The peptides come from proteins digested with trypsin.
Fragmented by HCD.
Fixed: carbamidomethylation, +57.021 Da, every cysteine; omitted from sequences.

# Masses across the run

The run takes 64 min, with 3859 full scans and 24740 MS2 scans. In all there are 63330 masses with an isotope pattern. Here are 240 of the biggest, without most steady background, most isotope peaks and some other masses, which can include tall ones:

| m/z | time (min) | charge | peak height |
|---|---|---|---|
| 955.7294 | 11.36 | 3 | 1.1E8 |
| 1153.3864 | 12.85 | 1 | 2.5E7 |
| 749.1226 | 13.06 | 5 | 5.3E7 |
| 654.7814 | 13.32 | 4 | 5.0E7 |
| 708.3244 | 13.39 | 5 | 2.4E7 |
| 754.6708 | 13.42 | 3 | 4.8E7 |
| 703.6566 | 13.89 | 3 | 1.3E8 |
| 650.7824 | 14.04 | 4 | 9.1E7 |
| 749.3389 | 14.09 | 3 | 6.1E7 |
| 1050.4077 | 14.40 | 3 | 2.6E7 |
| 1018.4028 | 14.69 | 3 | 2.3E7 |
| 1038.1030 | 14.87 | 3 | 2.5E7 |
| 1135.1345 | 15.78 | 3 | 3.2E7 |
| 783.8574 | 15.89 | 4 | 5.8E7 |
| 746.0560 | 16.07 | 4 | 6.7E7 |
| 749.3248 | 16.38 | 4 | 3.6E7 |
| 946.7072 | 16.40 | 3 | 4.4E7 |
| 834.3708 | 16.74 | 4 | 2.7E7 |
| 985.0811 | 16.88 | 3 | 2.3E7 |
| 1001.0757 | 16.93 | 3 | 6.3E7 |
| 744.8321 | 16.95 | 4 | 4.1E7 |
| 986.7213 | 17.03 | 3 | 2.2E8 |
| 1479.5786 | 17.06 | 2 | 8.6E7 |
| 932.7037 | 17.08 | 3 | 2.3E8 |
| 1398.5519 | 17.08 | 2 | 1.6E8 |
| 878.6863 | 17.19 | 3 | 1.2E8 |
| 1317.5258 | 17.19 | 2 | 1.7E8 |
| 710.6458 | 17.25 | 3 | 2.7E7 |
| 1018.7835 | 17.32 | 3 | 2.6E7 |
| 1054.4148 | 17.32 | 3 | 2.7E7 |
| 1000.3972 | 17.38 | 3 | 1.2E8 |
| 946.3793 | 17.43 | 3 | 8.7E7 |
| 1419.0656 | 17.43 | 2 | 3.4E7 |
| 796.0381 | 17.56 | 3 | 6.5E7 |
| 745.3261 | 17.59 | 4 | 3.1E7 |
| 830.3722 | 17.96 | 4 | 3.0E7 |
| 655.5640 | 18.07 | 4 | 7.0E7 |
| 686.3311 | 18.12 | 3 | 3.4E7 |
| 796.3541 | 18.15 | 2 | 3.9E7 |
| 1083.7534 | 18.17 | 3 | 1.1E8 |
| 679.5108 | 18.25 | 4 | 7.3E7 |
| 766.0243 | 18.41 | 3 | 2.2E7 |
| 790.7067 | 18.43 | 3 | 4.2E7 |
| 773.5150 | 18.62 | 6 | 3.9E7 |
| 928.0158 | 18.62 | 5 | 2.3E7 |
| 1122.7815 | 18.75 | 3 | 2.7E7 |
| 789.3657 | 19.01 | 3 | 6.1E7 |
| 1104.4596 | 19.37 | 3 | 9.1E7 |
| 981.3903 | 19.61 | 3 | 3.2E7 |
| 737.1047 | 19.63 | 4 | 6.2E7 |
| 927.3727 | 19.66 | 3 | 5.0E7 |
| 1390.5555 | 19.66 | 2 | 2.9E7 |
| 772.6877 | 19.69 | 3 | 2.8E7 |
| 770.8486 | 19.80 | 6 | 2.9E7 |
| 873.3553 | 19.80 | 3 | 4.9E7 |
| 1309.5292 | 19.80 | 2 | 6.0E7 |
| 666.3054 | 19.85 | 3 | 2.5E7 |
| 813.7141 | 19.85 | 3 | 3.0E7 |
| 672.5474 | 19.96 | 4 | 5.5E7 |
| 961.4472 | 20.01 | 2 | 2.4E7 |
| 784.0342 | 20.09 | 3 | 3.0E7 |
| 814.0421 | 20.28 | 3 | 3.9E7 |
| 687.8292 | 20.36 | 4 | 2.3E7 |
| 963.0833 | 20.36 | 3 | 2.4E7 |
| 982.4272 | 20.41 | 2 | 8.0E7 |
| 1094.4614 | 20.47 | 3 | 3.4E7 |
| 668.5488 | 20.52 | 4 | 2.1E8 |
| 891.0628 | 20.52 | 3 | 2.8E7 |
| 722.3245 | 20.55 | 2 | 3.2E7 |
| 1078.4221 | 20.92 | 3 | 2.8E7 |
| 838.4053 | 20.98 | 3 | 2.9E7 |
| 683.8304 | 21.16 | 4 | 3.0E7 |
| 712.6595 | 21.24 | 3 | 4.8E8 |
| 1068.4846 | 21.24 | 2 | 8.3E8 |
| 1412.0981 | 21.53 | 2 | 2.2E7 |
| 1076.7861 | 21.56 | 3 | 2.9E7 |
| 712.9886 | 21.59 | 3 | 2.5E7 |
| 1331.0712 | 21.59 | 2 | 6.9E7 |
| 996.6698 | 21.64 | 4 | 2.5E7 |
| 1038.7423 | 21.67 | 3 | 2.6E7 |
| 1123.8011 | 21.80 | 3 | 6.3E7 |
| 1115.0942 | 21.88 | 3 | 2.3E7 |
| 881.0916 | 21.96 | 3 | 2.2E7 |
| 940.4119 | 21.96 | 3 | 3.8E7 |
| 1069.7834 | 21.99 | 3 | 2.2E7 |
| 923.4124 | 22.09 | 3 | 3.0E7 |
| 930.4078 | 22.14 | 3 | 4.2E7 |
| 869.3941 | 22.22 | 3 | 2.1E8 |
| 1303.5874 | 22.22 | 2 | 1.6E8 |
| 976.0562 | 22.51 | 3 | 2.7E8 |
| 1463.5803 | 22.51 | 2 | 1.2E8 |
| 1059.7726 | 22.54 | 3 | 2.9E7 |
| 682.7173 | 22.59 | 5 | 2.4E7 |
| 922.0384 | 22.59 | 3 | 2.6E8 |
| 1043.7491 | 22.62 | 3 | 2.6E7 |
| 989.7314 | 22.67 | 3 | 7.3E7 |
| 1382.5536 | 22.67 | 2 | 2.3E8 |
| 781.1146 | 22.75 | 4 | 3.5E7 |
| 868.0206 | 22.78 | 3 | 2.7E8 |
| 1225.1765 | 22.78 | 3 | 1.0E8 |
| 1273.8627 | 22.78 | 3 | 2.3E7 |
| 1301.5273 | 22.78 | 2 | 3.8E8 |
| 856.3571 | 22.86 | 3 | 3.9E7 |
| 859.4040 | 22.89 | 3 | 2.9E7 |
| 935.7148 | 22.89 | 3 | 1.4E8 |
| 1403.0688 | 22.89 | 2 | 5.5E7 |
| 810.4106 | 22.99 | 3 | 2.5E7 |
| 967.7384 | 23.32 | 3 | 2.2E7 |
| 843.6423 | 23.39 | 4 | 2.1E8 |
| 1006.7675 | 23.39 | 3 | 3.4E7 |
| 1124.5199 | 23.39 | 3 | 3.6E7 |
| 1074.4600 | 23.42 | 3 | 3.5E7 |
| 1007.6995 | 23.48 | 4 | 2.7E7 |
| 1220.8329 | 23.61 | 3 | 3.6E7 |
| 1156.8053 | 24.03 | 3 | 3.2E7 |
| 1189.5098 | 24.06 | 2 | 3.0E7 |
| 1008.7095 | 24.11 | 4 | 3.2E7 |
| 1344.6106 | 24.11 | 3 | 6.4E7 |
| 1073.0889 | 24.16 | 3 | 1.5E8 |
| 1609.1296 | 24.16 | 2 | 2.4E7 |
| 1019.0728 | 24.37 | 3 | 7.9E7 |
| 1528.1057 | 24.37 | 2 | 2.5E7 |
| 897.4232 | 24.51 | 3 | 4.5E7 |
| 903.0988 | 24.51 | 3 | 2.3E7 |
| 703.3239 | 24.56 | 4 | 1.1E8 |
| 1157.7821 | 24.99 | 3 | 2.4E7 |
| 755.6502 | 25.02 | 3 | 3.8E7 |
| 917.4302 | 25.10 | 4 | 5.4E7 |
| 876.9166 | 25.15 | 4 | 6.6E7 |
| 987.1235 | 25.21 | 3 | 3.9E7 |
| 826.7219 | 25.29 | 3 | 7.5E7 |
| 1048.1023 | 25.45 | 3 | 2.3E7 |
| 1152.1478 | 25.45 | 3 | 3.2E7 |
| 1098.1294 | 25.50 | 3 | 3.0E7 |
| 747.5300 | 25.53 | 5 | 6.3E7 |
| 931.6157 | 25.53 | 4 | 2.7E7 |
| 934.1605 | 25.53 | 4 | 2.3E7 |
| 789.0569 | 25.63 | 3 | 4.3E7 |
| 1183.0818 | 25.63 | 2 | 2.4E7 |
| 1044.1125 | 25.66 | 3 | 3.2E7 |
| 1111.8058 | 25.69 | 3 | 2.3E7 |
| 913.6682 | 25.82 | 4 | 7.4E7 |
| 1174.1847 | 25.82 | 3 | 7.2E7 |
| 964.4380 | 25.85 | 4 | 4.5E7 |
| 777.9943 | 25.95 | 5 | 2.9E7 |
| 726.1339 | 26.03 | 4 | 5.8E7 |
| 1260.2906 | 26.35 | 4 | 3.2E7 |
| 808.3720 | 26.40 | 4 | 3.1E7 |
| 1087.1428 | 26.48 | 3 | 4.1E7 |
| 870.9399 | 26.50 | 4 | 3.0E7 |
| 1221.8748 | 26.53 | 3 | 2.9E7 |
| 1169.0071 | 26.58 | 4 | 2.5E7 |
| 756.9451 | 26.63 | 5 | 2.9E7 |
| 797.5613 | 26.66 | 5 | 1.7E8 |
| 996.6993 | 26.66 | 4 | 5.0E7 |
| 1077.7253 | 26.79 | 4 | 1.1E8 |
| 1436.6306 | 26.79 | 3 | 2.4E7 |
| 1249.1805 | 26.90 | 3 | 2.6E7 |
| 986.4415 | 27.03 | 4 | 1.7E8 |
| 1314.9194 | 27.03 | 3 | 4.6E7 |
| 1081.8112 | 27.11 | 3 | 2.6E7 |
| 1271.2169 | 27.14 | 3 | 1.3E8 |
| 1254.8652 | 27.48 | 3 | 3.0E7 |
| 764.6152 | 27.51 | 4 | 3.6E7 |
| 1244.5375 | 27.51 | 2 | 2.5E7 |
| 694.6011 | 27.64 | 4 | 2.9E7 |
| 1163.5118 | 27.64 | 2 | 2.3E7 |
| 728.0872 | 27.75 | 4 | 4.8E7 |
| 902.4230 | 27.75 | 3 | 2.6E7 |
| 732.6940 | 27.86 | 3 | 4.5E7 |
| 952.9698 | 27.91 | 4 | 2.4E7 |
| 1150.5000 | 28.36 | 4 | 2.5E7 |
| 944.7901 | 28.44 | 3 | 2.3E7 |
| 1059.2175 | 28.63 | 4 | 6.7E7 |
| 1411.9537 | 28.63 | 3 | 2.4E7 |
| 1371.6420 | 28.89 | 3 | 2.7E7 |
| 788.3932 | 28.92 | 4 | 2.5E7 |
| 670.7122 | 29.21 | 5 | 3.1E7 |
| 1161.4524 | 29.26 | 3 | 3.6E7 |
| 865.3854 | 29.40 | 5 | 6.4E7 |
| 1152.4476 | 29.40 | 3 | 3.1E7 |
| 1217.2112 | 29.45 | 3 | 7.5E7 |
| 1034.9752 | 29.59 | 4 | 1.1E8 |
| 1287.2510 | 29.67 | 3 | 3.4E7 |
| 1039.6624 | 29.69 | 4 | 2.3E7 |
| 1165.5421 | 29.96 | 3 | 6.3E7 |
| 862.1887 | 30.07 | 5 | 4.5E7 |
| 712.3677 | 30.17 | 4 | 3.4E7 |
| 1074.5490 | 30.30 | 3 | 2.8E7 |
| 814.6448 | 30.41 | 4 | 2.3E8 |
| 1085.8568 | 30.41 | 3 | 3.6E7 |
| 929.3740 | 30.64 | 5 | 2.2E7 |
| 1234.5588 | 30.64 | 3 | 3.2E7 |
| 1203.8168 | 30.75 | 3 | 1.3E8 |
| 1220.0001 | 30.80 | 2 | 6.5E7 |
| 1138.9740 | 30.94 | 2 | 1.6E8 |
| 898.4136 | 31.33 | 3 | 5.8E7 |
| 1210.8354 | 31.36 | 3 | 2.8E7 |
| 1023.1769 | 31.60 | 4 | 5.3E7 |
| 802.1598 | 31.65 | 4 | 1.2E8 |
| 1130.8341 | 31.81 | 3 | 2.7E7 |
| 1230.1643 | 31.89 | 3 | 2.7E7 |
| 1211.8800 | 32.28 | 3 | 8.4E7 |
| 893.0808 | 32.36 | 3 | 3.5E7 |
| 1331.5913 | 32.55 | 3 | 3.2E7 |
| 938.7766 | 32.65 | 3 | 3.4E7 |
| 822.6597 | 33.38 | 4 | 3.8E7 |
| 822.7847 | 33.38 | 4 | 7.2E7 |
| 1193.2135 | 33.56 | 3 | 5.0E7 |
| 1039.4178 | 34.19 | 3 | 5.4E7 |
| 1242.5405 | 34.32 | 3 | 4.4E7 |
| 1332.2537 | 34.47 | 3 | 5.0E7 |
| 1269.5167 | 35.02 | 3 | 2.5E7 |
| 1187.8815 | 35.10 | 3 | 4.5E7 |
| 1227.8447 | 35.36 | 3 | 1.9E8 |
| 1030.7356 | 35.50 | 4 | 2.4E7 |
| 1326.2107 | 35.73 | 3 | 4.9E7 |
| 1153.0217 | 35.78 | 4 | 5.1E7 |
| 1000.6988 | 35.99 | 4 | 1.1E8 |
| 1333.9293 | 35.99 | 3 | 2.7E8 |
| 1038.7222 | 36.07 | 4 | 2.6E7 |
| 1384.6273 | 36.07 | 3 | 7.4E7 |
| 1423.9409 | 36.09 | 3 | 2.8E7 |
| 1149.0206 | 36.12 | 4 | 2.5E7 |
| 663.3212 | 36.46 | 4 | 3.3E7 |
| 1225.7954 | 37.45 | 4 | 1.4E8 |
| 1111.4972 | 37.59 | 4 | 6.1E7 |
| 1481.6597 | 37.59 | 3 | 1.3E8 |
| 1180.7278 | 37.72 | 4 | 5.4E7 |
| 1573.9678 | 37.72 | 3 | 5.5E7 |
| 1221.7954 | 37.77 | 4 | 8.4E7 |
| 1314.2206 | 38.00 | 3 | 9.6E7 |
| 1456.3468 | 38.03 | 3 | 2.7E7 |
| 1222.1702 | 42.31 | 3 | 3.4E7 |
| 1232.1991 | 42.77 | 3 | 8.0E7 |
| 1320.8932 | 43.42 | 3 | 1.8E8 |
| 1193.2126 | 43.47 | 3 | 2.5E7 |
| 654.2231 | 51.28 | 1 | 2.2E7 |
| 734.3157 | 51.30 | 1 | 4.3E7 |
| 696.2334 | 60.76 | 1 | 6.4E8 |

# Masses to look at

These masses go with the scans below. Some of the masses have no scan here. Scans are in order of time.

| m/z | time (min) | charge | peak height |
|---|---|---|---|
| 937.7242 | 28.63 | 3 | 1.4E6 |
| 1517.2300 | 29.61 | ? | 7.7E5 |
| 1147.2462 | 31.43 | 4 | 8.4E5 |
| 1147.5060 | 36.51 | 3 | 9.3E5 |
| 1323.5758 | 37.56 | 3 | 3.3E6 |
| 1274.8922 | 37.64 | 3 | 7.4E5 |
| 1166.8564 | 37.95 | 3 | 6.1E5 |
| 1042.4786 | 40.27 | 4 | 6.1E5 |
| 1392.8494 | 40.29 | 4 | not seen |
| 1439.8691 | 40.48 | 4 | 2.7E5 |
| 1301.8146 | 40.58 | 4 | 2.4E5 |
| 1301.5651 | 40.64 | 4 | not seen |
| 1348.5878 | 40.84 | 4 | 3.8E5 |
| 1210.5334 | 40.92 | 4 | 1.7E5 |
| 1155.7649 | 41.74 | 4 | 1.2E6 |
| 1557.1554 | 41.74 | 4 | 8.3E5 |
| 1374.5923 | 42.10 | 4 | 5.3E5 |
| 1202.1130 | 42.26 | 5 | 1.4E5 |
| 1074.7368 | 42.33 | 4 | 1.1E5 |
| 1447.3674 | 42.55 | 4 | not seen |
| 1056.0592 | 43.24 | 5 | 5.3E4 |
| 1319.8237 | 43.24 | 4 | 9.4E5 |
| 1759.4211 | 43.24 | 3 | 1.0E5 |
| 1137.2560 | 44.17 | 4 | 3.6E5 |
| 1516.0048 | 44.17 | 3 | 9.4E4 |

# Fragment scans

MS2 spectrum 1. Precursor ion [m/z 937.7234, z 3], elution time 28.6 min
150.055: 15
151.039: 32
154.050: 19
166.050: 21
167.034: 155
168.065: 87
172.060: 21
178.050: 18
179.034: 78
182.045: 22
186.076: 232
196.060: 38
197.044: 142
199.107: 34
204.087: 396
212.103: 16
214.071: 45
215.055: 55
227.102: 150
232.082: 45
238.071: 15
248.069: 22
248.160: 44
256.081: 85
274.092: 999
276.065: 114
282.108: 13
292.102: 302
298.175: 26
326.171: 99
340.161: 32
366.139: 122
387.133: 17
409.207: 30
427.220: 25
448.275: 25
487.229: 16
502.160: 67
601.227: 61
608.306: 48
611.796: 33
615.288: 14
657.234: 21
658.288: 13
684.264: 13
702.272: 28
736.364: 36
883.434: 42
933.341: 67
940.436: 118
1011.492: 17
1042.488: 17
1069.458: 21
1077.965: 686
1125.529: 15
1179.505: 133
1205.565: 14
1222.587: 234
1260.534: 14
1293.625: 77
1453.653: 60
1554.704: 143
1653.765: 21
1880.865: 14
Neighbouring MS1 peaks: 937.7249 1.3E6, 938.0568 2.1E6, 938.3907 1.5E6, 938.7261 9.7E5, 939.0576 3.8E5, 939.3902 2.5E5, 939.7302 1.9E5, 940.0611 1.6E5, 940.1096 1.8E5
Labelled peaks:
274.092 NeuAc-H2O oxonium
1077.965 Y0 2+
204.087 HexNAc oxonium
292.102 NeuAc oxonium
1222.587 y10
186.076 HexNAc-H2O oxonium
227.102 internal PE
1554.704 y13
1179.505 Y1 2+
366.139 HexHexNAc oxonium
940.436 y16 2+
276.065 b2
326.171 internal PEV
168.065 HexNAc-2H2O oxonium
1293.625 y11
502.160 b4
933.341 b8
601.227 b5
1453.653 y12
608.306 y5
248.160 y2
883.434 y7
736.364 y6
199.107 internal PE-CO
611.796 y10 2+
340.161 internal PNQ
702.272 b6
427.220 internal PEVT
448.275 y4
248.069 a2
1653.765 y14
657.234 HexHexNAcNeuAc oxonium
1011.492 y8
387.133 internal CPE
487.229 internal PNQF
212.103 internal PN
1125.529 y9
615.288 internal PNQFQ
1205.565 y10-NH3
658.288 internal PEVTCA
684.264 b6-H2O
Candidate: DCPEVTCAPNQFQCSITK and O-linked sugar of composition HexNAc1Hex1NeuAc1 (+656.228 Da), position not fixed by the fragments
Confidence in the match: 90%

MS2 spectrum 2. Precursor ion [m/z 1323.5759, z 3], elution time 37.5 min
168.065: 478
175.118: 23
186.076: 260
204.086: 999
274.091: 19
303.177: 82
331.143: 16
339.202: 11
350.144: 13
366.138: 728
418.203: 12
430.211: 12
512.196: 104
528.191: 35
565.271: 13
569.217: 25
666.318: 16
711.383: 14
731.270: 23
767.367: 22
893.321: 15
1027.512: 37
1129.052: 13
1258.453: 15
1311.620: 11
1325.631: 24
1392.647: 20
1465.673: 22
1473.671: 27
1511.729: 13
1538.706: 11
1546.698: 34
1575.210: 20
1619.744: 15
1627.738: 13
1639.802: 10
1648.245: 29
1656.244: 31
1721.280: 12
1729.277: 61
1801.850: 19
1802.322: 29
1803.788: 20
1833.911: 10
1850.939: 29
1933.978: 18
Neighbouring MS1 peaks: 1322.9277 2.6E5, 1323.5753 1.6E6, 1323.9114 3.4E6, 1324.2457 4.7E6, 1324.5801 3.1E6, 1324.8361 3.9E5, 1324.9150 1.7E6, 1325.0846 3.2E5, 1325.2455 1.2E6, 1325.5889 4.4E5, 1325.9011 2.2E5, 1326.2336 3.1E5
Labelled peaks:
204.086 HexNAc oxonium
366.138 HexHexNAc oxonium
168.065 HexNAc-2H2O oxonium
186.076 HexNAc-H2O oxonium
512.196 HexHexNAcFuc oxonium
303.177 y3
1027.512 Y1 2+
528.191 Hex2HexNAc oxonium
1850.939 Y0
175.118 y1
767.367 y7
666.318 y6
331.143 b3
1129.052 Y2 2+
565.271 y5
418.203 y4
430.211 b4
Candidate: GLCVLSVGANLTTFDGAR plus an N-glycan near 2118 Da; its composition is open
Confidence in the match: 90%

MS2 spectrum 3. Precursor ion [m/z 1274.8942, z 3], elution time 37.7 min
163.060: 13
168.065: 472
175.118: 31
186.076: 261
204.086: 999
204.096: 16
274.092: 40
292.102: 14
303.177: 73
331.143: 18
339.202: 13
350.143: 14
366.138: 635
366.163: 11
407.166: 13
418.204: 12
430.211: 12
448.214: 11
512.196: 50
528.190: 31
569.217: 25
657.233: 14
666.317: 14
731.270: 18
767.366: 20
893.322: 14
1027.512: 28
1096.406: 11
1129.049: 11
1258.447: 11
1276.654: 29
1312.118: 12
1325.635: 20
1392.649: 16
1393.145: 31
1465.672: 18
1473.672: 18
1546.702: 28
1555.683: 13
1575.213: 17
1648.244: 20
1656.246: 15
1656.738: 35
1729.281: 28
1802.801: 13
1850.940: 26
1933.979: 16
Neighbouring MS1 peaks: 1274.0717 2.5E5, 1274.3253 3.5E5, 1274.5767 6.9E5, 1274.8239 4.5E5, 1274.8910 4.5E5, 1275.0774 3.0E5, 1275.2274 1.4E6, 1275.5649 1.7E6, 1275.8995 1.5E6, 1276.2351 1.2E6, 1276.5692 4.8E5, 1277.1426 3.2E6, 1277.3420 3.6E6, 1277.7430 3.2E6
Labelled peaks:
204.086 HexNAc oxonium
366.138 HexHexNAc oxonium
168.065 HexNAc-2H2O oxonium
186.076 HexNAc-H2O oxonium
303.177 y3
512.196 HexHexNAcFuc oxonium
528.190 Hex2HexNAc oxonium
175.118 y1
1027.512 Y1 2+
1850.940 Y0
767.366 y7
331.143 b3
666.317 y6
418.204 y4
430.211 b4
1129.049 Y2 2+
Candidate: GLCVLSVGANLTTFDGAR with an N-glycan of about 1972 Da, composition not settled
Confidence in the match: 90%

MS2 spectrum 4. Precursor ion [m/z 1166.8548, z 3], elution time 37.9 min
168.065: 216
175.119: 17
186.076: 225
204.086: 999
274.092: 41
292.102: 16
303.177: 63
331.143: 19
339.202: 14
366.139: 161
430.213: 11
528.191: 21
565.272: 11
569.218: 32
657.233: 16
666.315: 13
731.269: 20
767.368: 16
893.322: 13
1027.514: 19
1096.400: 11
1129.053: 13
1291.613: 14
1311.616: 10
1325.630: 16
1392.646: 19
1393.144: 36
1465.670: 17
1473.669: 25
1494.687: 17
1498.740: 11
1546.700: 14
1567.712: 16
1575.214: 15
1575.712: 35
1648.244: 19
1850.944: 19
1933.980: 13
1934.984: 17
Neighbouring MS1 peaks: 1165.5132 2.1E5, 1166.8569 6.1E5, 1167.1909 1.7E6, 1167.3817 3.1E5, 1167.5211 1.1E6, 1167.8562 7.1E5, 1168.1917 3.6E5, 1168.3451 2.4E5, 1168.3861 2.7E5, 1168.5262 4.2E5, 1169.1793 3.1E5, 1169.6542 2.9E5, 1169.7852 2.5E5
Labelled peaks:
204.086 HexNAc oxonium
186.076 HexNAc-H2O oxonium
168.065 HexNAc-2H2O oxonium
366.139 HexHexNAc oxonium
303.177 y3
528.191 Hex2HexNAc oxonium
1850.944 Y0
1027.514 Y1 2+
331.143 b3
175.119 y1
767.368 y7
1129.053 Y2 2+
666.315 y6
430.213 b4
565.272 y5
Candidate: GLCVLSVGANLTTFDGAR carrying about 1648 Da of N-glycan of unsettled composition
Confidence in the match: 90%

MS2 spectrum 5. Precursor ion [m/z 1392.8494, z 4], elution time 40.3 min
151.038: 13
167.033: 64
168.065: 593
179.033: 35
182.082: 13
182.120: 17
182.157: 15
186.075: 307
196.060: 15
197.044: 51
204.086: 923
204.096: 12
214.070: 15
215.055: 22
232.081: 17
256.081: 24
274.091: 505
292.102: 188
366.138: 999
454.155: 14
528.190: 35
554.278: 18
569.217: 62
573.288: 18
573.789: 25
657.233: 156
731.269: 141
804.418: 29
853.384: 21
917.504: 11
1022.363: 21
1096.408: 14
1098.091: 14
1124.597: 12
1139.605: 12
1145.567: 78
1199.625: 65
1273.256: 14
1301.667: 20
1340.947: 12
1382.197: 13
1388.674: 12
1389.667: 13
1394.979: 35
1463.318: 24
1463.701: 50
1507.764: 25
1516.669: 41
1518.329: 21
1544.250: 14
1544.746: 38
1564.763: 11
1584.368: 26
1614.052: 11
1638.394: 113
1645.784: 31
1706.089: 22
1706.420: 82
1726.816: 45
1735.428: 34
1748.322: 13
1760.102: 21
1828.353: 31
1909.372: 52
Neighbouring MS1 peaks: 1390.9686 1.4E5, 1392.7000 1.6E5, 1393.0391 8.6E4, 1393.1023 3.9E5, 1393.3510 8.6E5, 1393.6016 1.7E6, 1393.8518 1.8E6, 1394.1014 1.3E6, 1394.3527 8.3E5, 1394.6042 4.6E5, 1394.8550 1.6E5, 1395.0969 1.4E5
Labelled peaks: none made
Candidate: not identified

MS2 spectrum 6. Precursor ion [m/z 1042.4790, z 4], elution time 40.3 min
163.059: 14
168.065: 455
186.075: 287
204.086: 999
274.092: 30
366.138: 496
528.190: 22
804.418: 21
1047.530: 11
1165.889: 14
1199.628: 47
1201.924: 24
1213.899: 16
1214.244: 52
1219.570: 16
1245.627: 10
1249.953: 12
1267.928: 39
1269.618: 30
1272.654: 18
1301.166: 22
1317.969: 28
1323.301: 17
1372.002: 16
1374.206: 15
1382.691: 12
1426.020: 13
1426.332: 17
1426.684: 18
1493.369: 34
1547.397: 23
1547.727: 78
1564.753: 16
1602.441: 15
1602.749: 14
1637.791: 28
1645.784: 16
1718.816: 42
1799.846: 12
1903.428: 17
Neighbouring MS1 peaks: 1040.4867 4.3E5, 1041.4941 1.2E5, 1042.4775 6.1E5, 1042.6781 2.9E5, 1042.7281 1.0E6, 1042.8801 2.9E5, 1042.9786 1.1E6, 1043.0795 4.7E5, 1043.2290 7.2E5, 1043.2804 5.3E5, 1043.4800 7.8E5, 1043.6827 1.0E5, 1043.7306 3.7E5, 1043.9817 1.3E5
Labelled peaks: none made
Candidate: none found

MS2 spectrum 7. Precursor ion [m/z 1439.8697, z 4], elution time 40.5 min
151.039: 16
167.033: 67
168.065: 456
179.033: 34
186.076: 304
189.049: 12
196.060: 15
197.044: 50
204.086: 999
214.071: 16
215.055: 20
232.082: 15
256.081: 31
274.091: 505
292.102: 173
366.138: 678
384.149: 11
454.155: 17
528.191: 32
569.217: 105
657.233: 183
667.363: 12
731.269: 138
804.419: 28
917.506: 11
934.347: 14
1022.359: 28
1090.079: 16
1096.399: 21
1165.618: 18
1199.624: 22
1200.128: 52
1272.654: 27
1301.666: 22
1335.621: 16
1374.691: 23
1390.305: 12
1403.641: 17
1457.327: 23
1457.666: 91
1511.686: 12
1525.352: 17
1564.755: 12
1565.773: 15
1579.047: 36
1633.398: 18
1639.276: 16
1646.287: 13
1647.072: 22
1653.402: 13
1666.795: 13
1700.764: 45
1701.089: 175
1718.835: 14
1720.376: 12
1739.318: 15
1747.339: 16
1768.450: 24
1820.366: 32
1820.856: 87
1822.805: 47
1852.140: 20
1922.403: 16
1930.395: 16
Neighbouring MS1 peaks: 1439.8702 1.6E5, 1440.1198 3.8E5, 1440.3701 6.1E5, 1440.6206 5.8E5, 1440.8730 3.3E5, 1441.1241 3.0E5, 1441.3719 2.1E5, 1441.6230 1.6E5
Labelled peaks:
204.086 HexNAc oxonium
366.138 HexHexNAc oxonium
274.091 NeuAc-H2O oxonium
168.065 HexNAc-2H2O oxonium
186.076 HexNAc-H2O oxonium
657.233 HexHexNAcNeuAc oxonium
292.102 NeuAc oxonium
1200.128 Y1 2+ 13C
528.191 Hex2HexNAc oxonium
804.419 y6
1272.654 Y1+Fuc 2+
1199.624 Y1 2+
1165.618 y9
667.363 y5
917.506 y7
Candidate: LGSFEGLVNLTFIHLQHNR plus an N-glycan near 3559 Da; its composition is open, taking the precursor as the M+2 isotope peak
Confidence in the match: 90%

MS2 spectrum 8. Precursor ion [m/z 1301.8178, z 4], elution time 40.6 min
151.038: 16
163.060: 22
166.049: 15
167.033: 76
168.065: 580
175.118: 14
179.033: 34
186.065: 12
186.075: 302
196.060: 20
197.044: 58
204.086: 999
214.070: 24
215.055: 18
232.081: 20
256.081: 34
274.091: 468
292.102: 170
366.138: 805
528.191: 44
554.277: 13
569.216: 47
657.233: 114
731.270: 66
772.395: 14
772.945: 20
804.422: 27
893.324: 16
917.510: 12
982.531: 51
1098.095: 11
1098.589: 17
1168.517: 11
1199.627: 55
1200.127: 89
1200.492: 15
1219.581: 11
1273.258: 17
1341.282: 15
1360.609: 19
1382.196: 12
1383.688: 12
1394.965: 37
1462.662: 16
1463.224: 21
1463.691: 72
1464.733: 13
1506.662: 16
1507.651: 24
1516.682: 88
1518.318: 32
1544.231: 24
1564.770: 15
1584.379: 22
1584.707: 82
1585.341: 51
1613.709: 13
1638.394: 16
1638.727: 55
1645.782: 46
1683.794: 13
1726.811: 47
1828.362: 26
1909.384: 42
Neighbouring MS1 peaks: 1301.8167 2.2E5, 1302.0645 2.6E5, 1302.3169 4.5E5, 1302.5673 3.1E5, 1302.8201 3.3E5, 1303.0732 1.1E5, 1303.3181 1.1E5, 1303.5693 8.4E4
Labelled peaks:
204.086 HexNAc oxonium
366.138 HexHexNAc oxonium
168.065 HexNAc-2H2O oxonium
274.091 NeuAc-H2O oxonium
186.075 HexNAc-H2O oxonium
292.102 NeuAc oxonium
657.233 HexHexNAcNeuAc oxonium
1200.127 Y1 2+ 13C
1199.627 Y1 2+
528.191 Hex2HexNAc oxonium
804.422 y6
1544.231 Y5 2+
1463.224 Y4 2+
1098.589 Y0 2+ 13C
175.118 y1
554.277 y4
1382.196 Y3 2+
917.510 y7
1098.095 Y0 2+
Candidate: LGSFEGLVN[Glycan:HexNAc5Hex6Fuc1NeuAc3]LTFIHLQHNR via the M+2 peak
Confidence in the match: 90%

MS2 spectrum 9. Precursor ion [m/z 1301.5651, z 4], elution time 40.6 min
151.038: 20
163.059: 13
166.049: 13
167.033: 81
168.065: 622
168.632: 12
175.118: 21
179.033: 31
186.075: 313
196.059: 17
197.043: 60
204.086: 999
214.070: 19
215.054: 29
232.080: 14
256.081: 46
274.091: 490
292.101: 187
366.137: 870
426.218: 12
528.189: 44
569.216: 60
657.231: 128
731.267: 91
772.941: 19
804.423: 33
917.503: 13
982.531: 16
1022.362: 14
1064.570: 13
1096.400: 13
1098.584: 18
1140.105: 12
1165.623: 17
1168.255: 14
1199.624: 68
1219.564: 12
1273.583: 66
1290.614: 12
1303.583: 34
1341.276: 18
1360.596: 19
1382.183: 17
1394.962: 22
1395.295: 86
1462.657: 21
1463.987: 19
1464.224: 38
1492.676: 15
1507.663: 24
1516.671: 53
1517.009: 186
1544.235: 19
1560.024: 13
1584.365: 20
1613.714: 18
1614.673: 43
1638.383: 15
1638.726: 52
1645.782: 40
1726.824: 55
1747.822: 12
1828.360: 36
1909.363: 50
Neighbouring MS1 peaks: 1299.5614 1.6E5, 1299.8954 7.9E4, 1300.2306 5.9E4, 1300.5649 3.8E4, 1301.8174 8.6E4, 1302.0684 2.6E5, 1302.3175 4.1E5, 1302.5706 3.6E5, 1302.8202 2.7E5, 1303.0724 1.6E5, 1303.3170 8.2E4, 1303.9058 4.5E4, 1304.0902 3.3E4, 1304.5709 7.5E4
Labelled peaks:
204.086 HexNAc oxonium
366.137 HexHexNAc oxonium
168.065 HexNAc-2H2O oxonium
274.091 NeuAc-H2O oxonium
186.075 HexNAc-H2O oxonium
292.101 NeuAc oxonium
657.231 HexHexNAcNeuAc oxonium
1199.624 Y1 2+
528.189 Hex2HexNAc oxonium
804.423 y6
175.118 y1
1544.235 Y5 2+
1382.183 Y3 2+
1165.623 y9
1064.570 y8
917.503 y7
426.218 y3
Candidate: LGSFEGLVNLTFIHLQHNR carrying about 3008 Da of N-glycan of unsettled composition
Confidence in the match: 90%

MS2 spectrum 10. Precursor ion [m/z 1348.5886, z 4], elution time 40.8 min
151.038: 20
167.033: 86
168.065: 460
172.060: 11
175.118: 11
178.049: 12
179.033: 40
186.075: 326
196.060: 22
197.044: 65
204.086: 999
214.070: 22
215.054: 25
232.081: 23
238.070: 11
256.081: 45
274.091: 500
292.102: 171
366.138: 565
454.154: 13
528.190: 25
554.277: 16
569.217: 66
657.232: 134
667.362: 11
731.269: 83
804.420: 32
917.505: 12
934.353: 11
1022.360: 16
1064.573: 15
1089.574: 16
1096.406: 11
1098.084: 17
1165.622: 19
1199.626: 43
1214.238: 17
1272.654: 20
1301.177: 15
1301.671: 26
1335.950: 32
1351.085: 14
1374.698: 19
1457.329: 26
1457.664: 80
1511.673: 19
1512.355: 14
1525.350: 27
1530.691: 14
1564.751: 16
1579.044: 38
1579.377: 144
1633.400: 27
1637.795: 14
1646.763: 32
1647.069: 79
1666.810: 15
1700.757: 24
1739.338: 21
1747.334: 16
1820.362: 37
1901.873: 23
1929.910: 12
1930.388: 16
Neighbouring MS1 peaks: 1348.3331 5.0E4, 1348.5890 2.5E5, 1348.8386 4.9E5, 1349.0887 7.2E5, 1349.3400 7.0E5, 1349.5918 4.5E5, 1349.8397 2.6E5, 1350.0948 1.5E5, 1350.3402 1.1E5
Labelled peaks:
204.086 HexNAc oxonium
366.138 HexHexNAc oxonium
274.091 NeuAc-H2O oxonium
168.065 HexNAc-2H2O oxonium
186.075 HexNAc-H2O oxonium
292.102 NeuAc oxonium
657.232 HexHexNAcNeuAc oxonium
1199.626 Y1 2+
804.420 y6
1301.671 Y2 2+ 13C
528.190 Hex2HexNAc oxonium
1272.654 Y1+Fuc 2+
1165.622 y9
1098.084 Y0 2+
554.277 y4
1064.573 y8
1301.177 Y2 2+
917.505 y7
667.362 y5
175.118 y1
Candidate: LGSFEGLVNLTFIHLQHNR with an N-glycan of about 3194 Da, composition not settled, taking the precursor as the M+2 isotope peak
Confidence in the match: 90%

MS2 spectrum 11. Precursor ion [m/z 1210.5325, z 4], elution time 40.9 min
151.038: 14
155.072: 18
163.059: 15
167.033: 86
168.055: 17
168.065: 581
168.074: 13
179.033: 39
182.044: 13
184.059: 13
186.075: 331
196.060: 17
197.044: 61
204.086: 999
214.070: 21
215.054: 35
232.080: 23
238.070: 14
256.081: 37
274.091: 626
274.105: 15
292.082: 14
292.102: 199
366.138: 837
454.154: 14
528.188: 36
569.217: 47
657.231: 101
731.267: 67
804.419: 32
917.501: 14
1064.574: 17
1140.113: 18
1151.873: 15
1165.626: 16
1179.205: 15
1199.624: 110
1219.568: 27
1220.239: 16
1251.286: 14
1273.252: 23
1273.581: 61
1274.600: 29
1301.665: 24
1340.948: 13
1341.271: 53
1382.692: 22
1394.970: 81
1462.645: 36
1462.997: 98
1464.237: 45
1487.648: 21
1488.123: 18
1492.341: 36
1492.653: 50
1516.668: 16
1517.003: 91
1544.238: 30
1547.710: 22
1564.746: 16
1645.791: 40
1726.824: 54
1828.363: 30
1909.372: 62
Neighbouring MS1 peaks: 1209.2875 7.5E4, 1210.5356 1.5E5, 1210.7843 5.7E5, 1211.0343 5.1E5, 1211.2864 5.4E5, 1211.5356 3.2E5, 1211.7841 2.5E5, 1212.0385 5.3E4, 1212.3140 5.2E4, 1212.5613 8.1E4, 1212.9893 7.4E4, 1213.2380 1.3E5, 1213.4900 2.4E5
Labelled peaks:
204.086 HexNAc oxonium
366.138 HexHexNAc oxonium
274.091 NeuAc-H2O oxonium
168.065 HexNAc-2H2O oxonium
186.075 HexNAc-H2O oxonium
292.102 NeuAc oxonium
1199.624 Y1 2+
657.231 HexHexNAcNeuAc oxonium
528.188 Hex2HexNAc oxonium
804.419 y6
1544.238 Y5 2+
1064.574 y8
1165.626 y9
917.501 y7
Candidate: LGSFEGLVN[Glycan:HexNAc6Hex7NeuAc1]LTFIHLQHNR
Confidence in the match: 90%

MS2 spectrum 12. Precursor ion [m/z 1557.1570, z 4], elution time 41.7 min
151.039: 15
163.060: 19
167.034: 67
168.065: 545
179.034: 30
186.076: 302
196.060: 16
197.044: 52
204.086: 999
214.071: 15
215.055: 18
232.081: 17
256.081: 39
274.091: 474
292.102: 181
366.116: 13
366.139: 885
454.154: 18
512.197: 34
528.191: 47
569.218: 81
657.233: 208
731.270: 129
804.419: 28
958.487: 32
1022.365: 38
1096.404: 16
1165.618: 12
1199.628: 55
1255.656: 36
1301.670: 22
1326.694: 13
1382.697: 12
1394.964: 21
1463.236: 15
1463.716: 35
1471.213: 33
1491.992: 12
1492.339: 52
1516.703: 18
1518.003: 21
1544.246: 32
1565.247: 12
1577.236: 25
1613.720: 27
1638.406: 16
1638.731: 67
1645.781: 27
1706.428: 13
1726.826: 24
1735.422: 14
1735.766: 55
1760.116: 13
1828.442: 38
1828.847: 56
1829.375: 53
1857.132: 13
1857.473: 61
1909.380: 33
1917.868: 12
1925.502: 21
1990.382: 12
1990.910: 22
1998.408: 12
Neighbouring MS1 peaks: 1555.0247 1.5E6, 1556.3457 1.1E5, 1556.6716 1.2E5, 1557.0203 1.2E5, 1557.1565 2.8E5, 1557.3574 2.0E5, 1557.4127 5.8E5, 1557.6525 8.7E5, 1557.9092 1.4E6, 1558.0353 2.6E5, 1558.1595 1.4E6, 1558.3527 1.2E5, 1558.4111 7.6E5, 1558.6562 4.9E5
Labelled peaks: none made
Candidate: no confident match

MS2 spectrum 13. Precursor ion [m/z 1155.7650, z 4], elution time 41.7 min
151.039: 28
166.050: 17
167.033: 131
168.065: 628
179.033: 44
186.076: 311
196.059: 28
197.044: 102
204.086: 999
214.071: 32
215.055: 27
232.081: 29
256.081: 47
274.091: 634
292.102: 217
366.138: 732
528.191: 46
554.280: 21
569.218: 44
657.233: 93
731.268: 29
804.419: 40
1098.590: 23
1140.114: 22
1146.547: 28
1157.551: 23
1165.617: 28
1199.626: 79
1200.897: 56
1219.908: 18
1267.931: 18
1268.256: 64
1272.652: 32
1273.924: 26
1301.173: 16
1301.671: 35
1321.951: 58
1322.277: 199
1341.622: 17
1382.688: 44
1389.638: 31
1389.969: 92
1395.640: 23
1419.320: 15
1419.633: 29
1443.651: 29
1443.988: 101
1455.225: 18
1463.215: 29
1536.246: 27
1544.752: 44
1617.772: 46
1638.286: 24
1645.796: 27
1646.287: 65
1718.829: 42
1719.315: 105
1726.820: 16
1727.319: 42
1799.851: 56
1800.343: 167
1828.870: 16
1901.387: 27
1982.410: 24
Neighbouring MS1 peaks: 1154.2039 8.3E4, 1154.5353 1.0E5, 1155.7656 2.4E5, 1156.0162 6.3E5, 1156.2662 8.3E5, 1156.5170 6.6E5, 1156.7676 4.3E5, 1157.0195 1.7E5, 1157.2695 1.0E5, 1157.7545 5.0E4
Labelled peaks: none made
Candidate: unassigned

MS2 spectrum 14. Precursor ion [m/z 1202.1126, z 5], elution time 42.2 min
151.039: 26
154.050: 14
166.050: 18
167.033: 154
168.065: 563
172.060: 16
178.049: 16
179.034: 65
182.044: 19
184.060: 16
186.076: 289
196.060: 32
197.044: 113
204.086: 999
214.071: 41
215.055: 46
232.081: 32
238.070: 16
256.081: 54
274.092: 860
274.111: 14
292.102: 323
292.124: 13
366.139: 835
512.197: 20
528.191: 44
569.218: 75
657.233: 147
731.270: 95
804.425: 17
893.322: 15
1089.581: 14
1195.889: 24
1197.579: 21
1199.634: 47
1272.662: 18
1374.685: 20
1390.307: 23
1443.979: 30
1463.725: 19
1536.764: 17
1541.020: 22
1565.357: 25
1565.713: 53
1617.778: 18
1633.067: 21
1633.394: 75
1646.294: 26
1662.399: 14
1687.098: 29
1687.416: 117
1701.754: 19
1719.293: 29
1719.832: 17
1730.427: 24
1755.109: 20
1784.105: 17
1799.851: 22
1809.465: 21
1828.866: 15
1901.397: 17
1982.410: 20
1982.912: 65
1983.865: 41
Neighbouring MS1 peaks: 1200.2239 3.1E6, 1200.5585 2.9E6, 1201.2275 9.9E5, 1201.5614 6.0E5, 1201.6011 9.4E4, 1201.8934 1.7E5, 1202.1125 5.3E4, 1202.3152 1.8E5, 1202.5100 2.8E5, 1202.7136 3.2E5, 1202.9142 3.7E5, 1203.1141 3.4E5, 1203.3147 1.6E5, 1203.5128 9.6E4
Labelled peaks: none made
Candidate: no peptide assigned

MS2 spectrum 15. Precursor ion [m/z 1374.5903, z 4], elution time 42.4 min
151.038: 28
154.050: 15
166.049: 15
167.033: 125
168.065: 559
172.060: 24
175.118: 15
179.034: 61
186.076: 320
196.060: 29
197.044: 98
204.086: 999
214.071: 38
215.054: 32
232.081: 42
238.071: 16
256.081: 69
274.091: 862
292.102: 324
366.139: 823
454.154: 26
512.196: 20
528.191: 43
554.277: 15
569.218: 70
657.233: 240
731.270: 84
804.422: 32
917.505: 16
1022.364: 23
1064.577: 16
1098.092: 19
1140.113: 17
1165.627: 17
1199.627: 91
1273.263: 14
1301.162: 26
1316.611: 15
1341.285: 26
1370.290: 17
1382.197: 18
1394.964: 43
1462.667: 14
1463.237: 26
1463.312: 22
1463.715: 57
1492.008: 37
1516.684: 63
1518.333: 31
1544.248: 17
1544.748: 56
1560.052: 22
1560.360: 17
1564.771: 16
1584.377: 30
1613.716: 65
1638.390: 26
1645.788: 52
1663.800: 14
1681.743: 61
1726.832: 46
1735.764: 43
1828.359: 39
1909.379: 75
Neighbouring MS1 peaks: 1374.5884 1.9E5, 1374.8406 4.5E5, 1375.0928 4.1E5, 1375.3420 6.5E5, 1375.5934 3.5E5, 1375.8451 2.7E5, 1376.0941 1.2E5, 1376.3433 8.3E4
Labelled peaks:
204.086 HexNAc oxonium
274.091 NeuAc-H2O oxonium
366.139 HexHexNAc oxonium
168.065 HexNAc-2H2O oxonium
292.102 NeuAc oxonium
186.076 HexNAc-H2O oxonium
657.233 HexHexNAcNeuAc oxonium
1199.627 Y1 2+
1544.748 Y5 2+ 13C
528.191 Hex2HexNAc oxonium
804.422 y6
1463.237 Y4 2+
1301.162 Y2 2+
512.196 HexHexNAcFuc oxonium
1098.092 Y0 2+
1382.197 Y3 2+
1544.248 Y5 2+
1165.627 y9
1064.577 y8
917.505 y7
554.277 y4
175.118 y1
Candidate: LGSFEGLVN[Glycan:HexNAc5Hex6Fuc1NeuAc4]LTFIHLQHNR via the M+2 peak
Confidence in the match: 90%

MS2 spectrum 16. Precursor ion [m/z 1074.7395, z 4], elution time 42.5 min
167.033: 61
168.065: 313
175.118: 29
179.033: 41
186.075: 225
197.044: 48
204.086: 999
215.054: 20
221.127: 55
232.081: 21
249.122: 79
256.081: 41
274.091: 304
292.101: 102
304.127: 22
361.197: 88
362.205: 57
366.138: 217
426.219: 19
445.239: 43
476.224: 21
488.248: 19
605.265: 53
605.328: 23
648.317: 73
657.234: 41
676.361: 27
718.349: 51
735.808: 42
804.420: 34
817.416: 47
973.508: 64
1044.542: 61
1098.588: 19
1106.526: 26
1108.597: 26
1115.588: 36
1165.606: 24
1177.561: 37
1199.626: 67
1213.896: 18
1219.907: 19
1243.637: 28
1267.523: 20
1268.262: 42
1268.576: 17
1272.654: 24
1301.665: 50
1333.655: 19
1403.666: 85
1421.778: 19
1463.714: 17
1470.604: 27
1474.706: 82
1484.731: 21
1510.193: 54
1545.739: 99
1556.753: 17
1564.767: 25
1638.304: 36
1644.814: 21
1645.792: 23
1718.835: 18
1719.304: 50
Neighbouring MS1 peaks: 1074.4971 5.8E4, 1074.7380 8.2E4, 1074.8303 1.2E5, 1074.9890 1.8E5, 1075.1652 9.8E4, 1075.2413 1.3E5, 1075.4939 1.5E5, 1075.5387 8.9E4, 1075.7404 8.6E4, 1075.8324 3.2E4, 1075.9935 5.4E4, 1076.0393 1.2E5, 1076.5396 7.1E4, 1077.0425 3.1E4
Labelled peaks:
204.086 HexNAc oxonium
168.065 HexNAc-2H2O oxonium
274.091 NeuAc-H2O oxonium
186.075 HexNAc-H2O oxonium
366.138 HexHexNAc oxonium
292.101 NeuAc oxonium
249.122 internal TF
1199.626 Y1 2+
362.205 internal LTF
221.127 internal TF-CO
657.234 HexHexNAcNeuAc oxonium
804.420 y6
175.118 y1
1165.606 y9
1272.654 Y1+Fuc 2+
426.219 y3
Candidate: LGSFEGLVN[Glycan:HexNAc5Hex4Fuc1NeuAc1]LTFIHLQHNR
Confidence in the match: 90%

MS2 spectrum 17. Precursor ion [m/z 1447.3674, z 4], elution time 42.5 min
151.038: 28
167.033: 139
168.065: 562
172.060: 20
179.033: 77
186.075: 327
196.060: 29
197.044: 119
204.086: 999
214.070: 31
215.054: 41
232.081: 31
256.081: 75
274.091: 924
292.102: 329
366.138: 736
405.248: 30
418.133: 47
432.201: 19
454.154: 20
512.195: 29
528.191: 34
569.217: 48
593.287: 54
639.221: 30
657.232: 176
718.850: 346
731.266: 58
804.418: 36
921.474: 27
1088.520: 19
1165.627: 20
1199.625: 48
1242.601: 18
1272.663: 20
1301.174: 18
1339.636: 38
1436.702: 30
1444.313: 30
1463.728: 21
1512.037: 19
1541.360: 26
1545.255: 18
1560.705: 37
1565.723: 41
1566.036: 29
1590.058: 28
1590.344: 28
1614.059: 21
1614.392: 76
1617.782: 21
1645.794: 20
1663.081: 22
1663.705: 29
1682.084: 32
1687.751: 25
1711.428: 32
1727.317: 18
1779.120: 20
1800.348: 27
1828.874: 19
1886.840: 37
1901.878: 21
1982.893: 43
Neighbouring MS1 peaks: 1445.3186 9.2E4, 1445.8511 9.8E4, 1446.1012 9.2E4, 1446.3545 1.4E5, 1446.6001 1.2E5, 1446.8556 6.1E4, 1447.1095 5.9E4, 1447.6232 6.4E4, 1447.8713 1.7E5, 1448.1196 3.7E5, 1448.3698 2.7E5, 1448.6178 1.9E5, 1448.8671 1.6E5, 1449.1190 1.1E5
Labelled peaks: none made
Candidate: unidentified

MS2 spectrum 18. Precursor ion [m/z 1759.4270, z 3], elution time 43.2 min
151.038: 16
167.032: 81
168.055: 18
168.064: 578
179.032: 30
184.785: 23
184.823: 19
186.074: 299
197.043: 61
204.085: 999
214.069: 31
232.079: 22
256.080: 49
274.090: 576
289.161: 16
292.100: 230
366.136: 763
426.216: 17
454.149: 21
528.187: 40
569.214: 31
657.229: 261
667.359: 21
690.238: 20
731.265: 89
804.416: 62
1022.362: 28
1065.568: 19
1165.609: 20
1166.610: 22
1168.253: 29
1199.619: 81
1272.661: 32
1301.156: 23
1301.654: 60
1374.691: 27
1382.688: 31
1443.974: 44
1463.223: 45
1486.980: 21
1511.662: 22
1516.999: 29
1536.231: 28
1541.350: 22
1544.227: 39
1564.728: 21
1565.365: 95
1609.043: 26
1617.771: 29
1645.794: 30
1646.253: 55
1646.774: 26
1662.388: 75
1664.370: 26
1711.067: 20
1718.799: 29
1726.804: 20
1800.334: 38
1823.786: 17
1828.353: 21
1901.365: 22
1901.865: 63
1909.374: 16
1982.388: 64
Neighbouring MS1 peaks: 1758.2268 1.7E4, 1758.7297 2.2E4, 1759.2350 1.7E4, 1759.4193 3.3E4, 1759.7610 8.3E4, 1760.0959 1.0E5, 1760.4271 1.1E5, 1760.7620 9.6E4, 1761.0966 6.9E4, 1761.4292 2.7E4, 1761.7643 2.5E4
Labelled peaks:
204.085 HexNAc oxonium
366.136 HexHexNAc oxonium
168.064 HexNAc-2H2O oxonium
274.090 NeuAc-H2O oxonium
186.074 HexNAc-H2O oxonium
657.229 HexHexNAcNeuAc oxonium
292.100 NeuAc oxonium
1199.619 Y1 2+
804.416 y6
1301.654 Y2 2+ 13C
1463.223 Y4 2+
528.187 Hex2HexNAc oxonium
1544.227 Y5 2+
1272.661 Y1+Fuc 2+
1301.156 Y2 2+
1166.610 y9 13C
667.359 y5
1165.609 y9
426.216 y3
289.161 y2
Candidate: LGSFEGLVN[Glycan:HexNAc6Hex7Fuc1NeuAc2]LTFIHLQHNR
Confidence in the match: 90%

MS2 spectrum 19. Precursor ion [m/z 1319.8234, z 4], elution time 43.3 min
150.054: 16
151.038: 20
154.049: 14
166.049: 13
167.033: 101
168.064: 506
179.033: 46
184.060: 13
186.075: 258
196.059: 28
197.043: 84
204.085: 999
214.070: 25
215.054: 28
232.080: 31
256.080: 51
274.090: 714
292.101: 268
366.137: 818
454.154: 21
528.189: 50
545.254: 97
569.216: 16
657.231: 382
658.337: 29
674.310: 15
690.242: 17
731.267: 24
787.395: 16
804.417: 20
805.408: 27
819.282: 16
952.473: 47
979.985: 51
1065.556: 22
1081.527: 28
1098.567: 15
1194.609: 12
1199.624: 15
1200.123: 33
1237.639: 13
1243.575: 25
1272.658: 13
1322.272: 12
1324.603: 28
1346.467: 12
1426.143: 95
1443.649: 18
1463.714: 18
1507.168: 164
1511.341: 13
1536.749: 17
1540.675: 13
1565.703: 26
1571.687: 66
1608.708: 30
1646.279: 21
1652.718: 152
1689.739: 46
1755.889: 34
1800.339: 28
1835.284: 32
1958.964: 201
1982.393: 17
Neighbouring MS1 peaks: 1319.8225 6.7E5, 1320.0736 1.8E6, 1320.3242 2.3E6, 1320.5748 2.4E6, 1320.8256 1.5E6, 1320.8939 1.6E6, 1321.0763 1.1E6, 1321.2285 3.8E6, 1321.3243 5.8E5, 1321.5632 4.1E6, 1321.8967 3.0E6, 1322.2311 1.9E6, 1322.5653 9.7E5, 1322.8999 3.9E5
Labelled peaks: none made
Candidate: no reliable match

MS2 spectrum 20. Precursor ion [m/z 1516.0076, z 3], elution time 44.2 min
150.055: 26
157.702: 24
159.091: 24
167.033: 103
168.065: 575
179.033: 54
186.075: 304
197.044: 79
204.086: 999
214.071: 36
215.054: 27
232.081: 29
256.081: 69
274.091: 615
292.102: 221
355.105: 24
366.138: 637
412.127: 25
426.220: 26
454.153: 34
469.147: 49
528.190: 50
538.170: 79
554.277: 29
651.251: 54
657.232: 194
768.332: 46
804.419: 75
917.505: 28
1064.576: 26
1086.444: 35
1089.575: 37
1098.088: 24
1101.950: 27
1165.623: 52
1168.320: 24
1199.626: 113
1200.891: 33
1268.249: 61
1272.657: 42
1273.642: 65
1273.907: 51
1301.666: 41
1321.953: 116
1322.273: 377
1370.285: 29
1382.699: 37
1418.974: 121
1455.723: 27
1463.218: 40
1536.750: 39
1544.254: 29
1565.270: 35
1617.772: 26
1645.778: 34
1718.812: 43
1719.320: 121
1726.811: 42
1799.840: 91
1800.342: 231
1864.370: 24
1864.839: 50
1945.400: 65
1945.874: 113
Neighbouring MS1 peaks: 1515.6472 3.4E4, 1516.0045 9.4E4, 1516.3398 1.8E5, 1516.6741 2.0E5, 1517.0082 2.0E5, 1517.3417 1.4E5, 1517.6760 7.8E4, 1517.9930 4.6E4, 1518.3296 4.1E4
Labelled peaks:
204.086 HexNAc oxonium
366.138 HexHexNAc oxonium
274.091 NeuAc-H2O oxonium
168.065 HexNAc-2H2O oxonium
186.075 HexNAc-H2O oxonium
292.102 NeuAc oxonium
657.232 HexHexNAcNeuAc oxonium
1199.626 Y1 2+
804.419 y6
1165.623 y9
528.190 Hex2HexNAc oxonium
1272.657 Y1+Fuc 2+
1463.218 Y4 2+
1544.254 Y5 2+
554.277 y4
917.505 y7
426.220 y3
1064.576 y8
1098.088 Y0 2+
Candidate: LGSFEGLVN[Glycan:HexNAc4Hex5Fuc1NeuAc2]LTFIHLQHNR
Confidence in the match: 90%

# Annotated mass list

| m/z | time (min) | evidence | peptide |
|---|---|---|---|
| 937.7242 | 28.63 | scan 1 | DCPEVTCAPNQFQCSITK, carrying O-linked sugar of composition HexNAc1Hex1NeuAc1 (+656.228 Da) at an undetermined site |
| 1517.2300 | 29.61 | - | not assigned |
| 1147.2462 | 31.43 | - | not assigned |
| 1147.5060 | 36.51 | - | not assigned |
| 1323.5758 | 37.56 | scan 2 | GLCVLSVGANLTTFDGAR plus an N-glycan near 2118 Da; its composition is open |
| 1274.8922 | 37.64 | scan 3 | GLCVLSVGANLTTFDGAR with an N-glycan of about 1972 Da, composition not settled |
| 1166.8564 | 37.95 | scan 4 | GLCVLSVGANLTTFDGAR carrying about 1648 Da of N-glycan of unsettled composition |
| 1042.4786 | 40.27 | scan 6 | not assigned |
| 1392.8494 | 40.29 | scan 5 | not assigned |
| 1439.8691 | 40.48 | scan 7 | LGSFEGLVNLTFIHLQHNR with an N-glycan of about 3559 Da, composition not settled, taking the precursor as the M+2 isotope peak |
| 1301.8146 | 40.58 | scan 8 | LGSFEGLVN[Glycan:HexNAc5Hex6Fuc1NeuAc3]LTFIHLQHNR via the M+2 peak |
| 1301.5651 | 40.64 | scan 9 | LGSFEGLVNLTFIHLQHNR carrying about 3008 Da of N-glycan of unsettled composition |
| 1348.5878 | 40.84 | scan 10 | LGSFEGLVNLTFIHLQHNR, glycosylated (about 3194 Da of glycan, composition uncertain), taking the precursor as the M+2 isotope peak |
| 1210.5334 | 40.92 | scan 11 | LGSFEGLVN[Glycan:HexNAc6Hex7NeuAc1]LTFIHLQHNR |
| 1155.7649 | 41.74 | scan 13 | not assigned |
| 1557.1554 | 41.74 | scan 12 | not assigned |
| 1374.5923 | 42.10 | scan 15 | LGSFEGLVN[Glycan:HexNAc5Hex6Fuc1NeuAc4]LTFIHLQHNR via the M+2 peak |
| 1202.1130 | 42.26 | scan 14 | not assigned |
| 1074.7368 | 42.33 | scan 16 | LGSFEGLVN[Glycan:HexNAc5Hex4Fuc1NeuAc1]LTFIHLQHNR |
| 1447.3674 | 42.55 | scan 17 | not assigned |
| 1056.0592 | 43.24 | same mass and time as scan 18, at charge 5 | LGSFEGLVN[Glycan:HexNAc6Hex7Fuc1NeuAc2]LTFIHLQHNR |
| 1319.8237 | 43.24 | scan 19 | not assigned |
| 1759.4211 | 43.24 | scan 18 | LGSFEGLVN[Glycan:HexNAc6Hex7Fuc1NeuAc2]LTFIHLQHNR |
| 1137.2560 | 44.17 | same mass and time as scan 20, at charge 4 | LGSFEGLVN[Glycan:HexNAc4Hex5Fuc1NeuAc2]LTFIHLQHNR |
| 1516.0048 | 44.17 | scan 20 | LGSFEGLVN[Glycan:HexNAc4Hex5Fuc1NeuAc2]LTFIHLQHNR |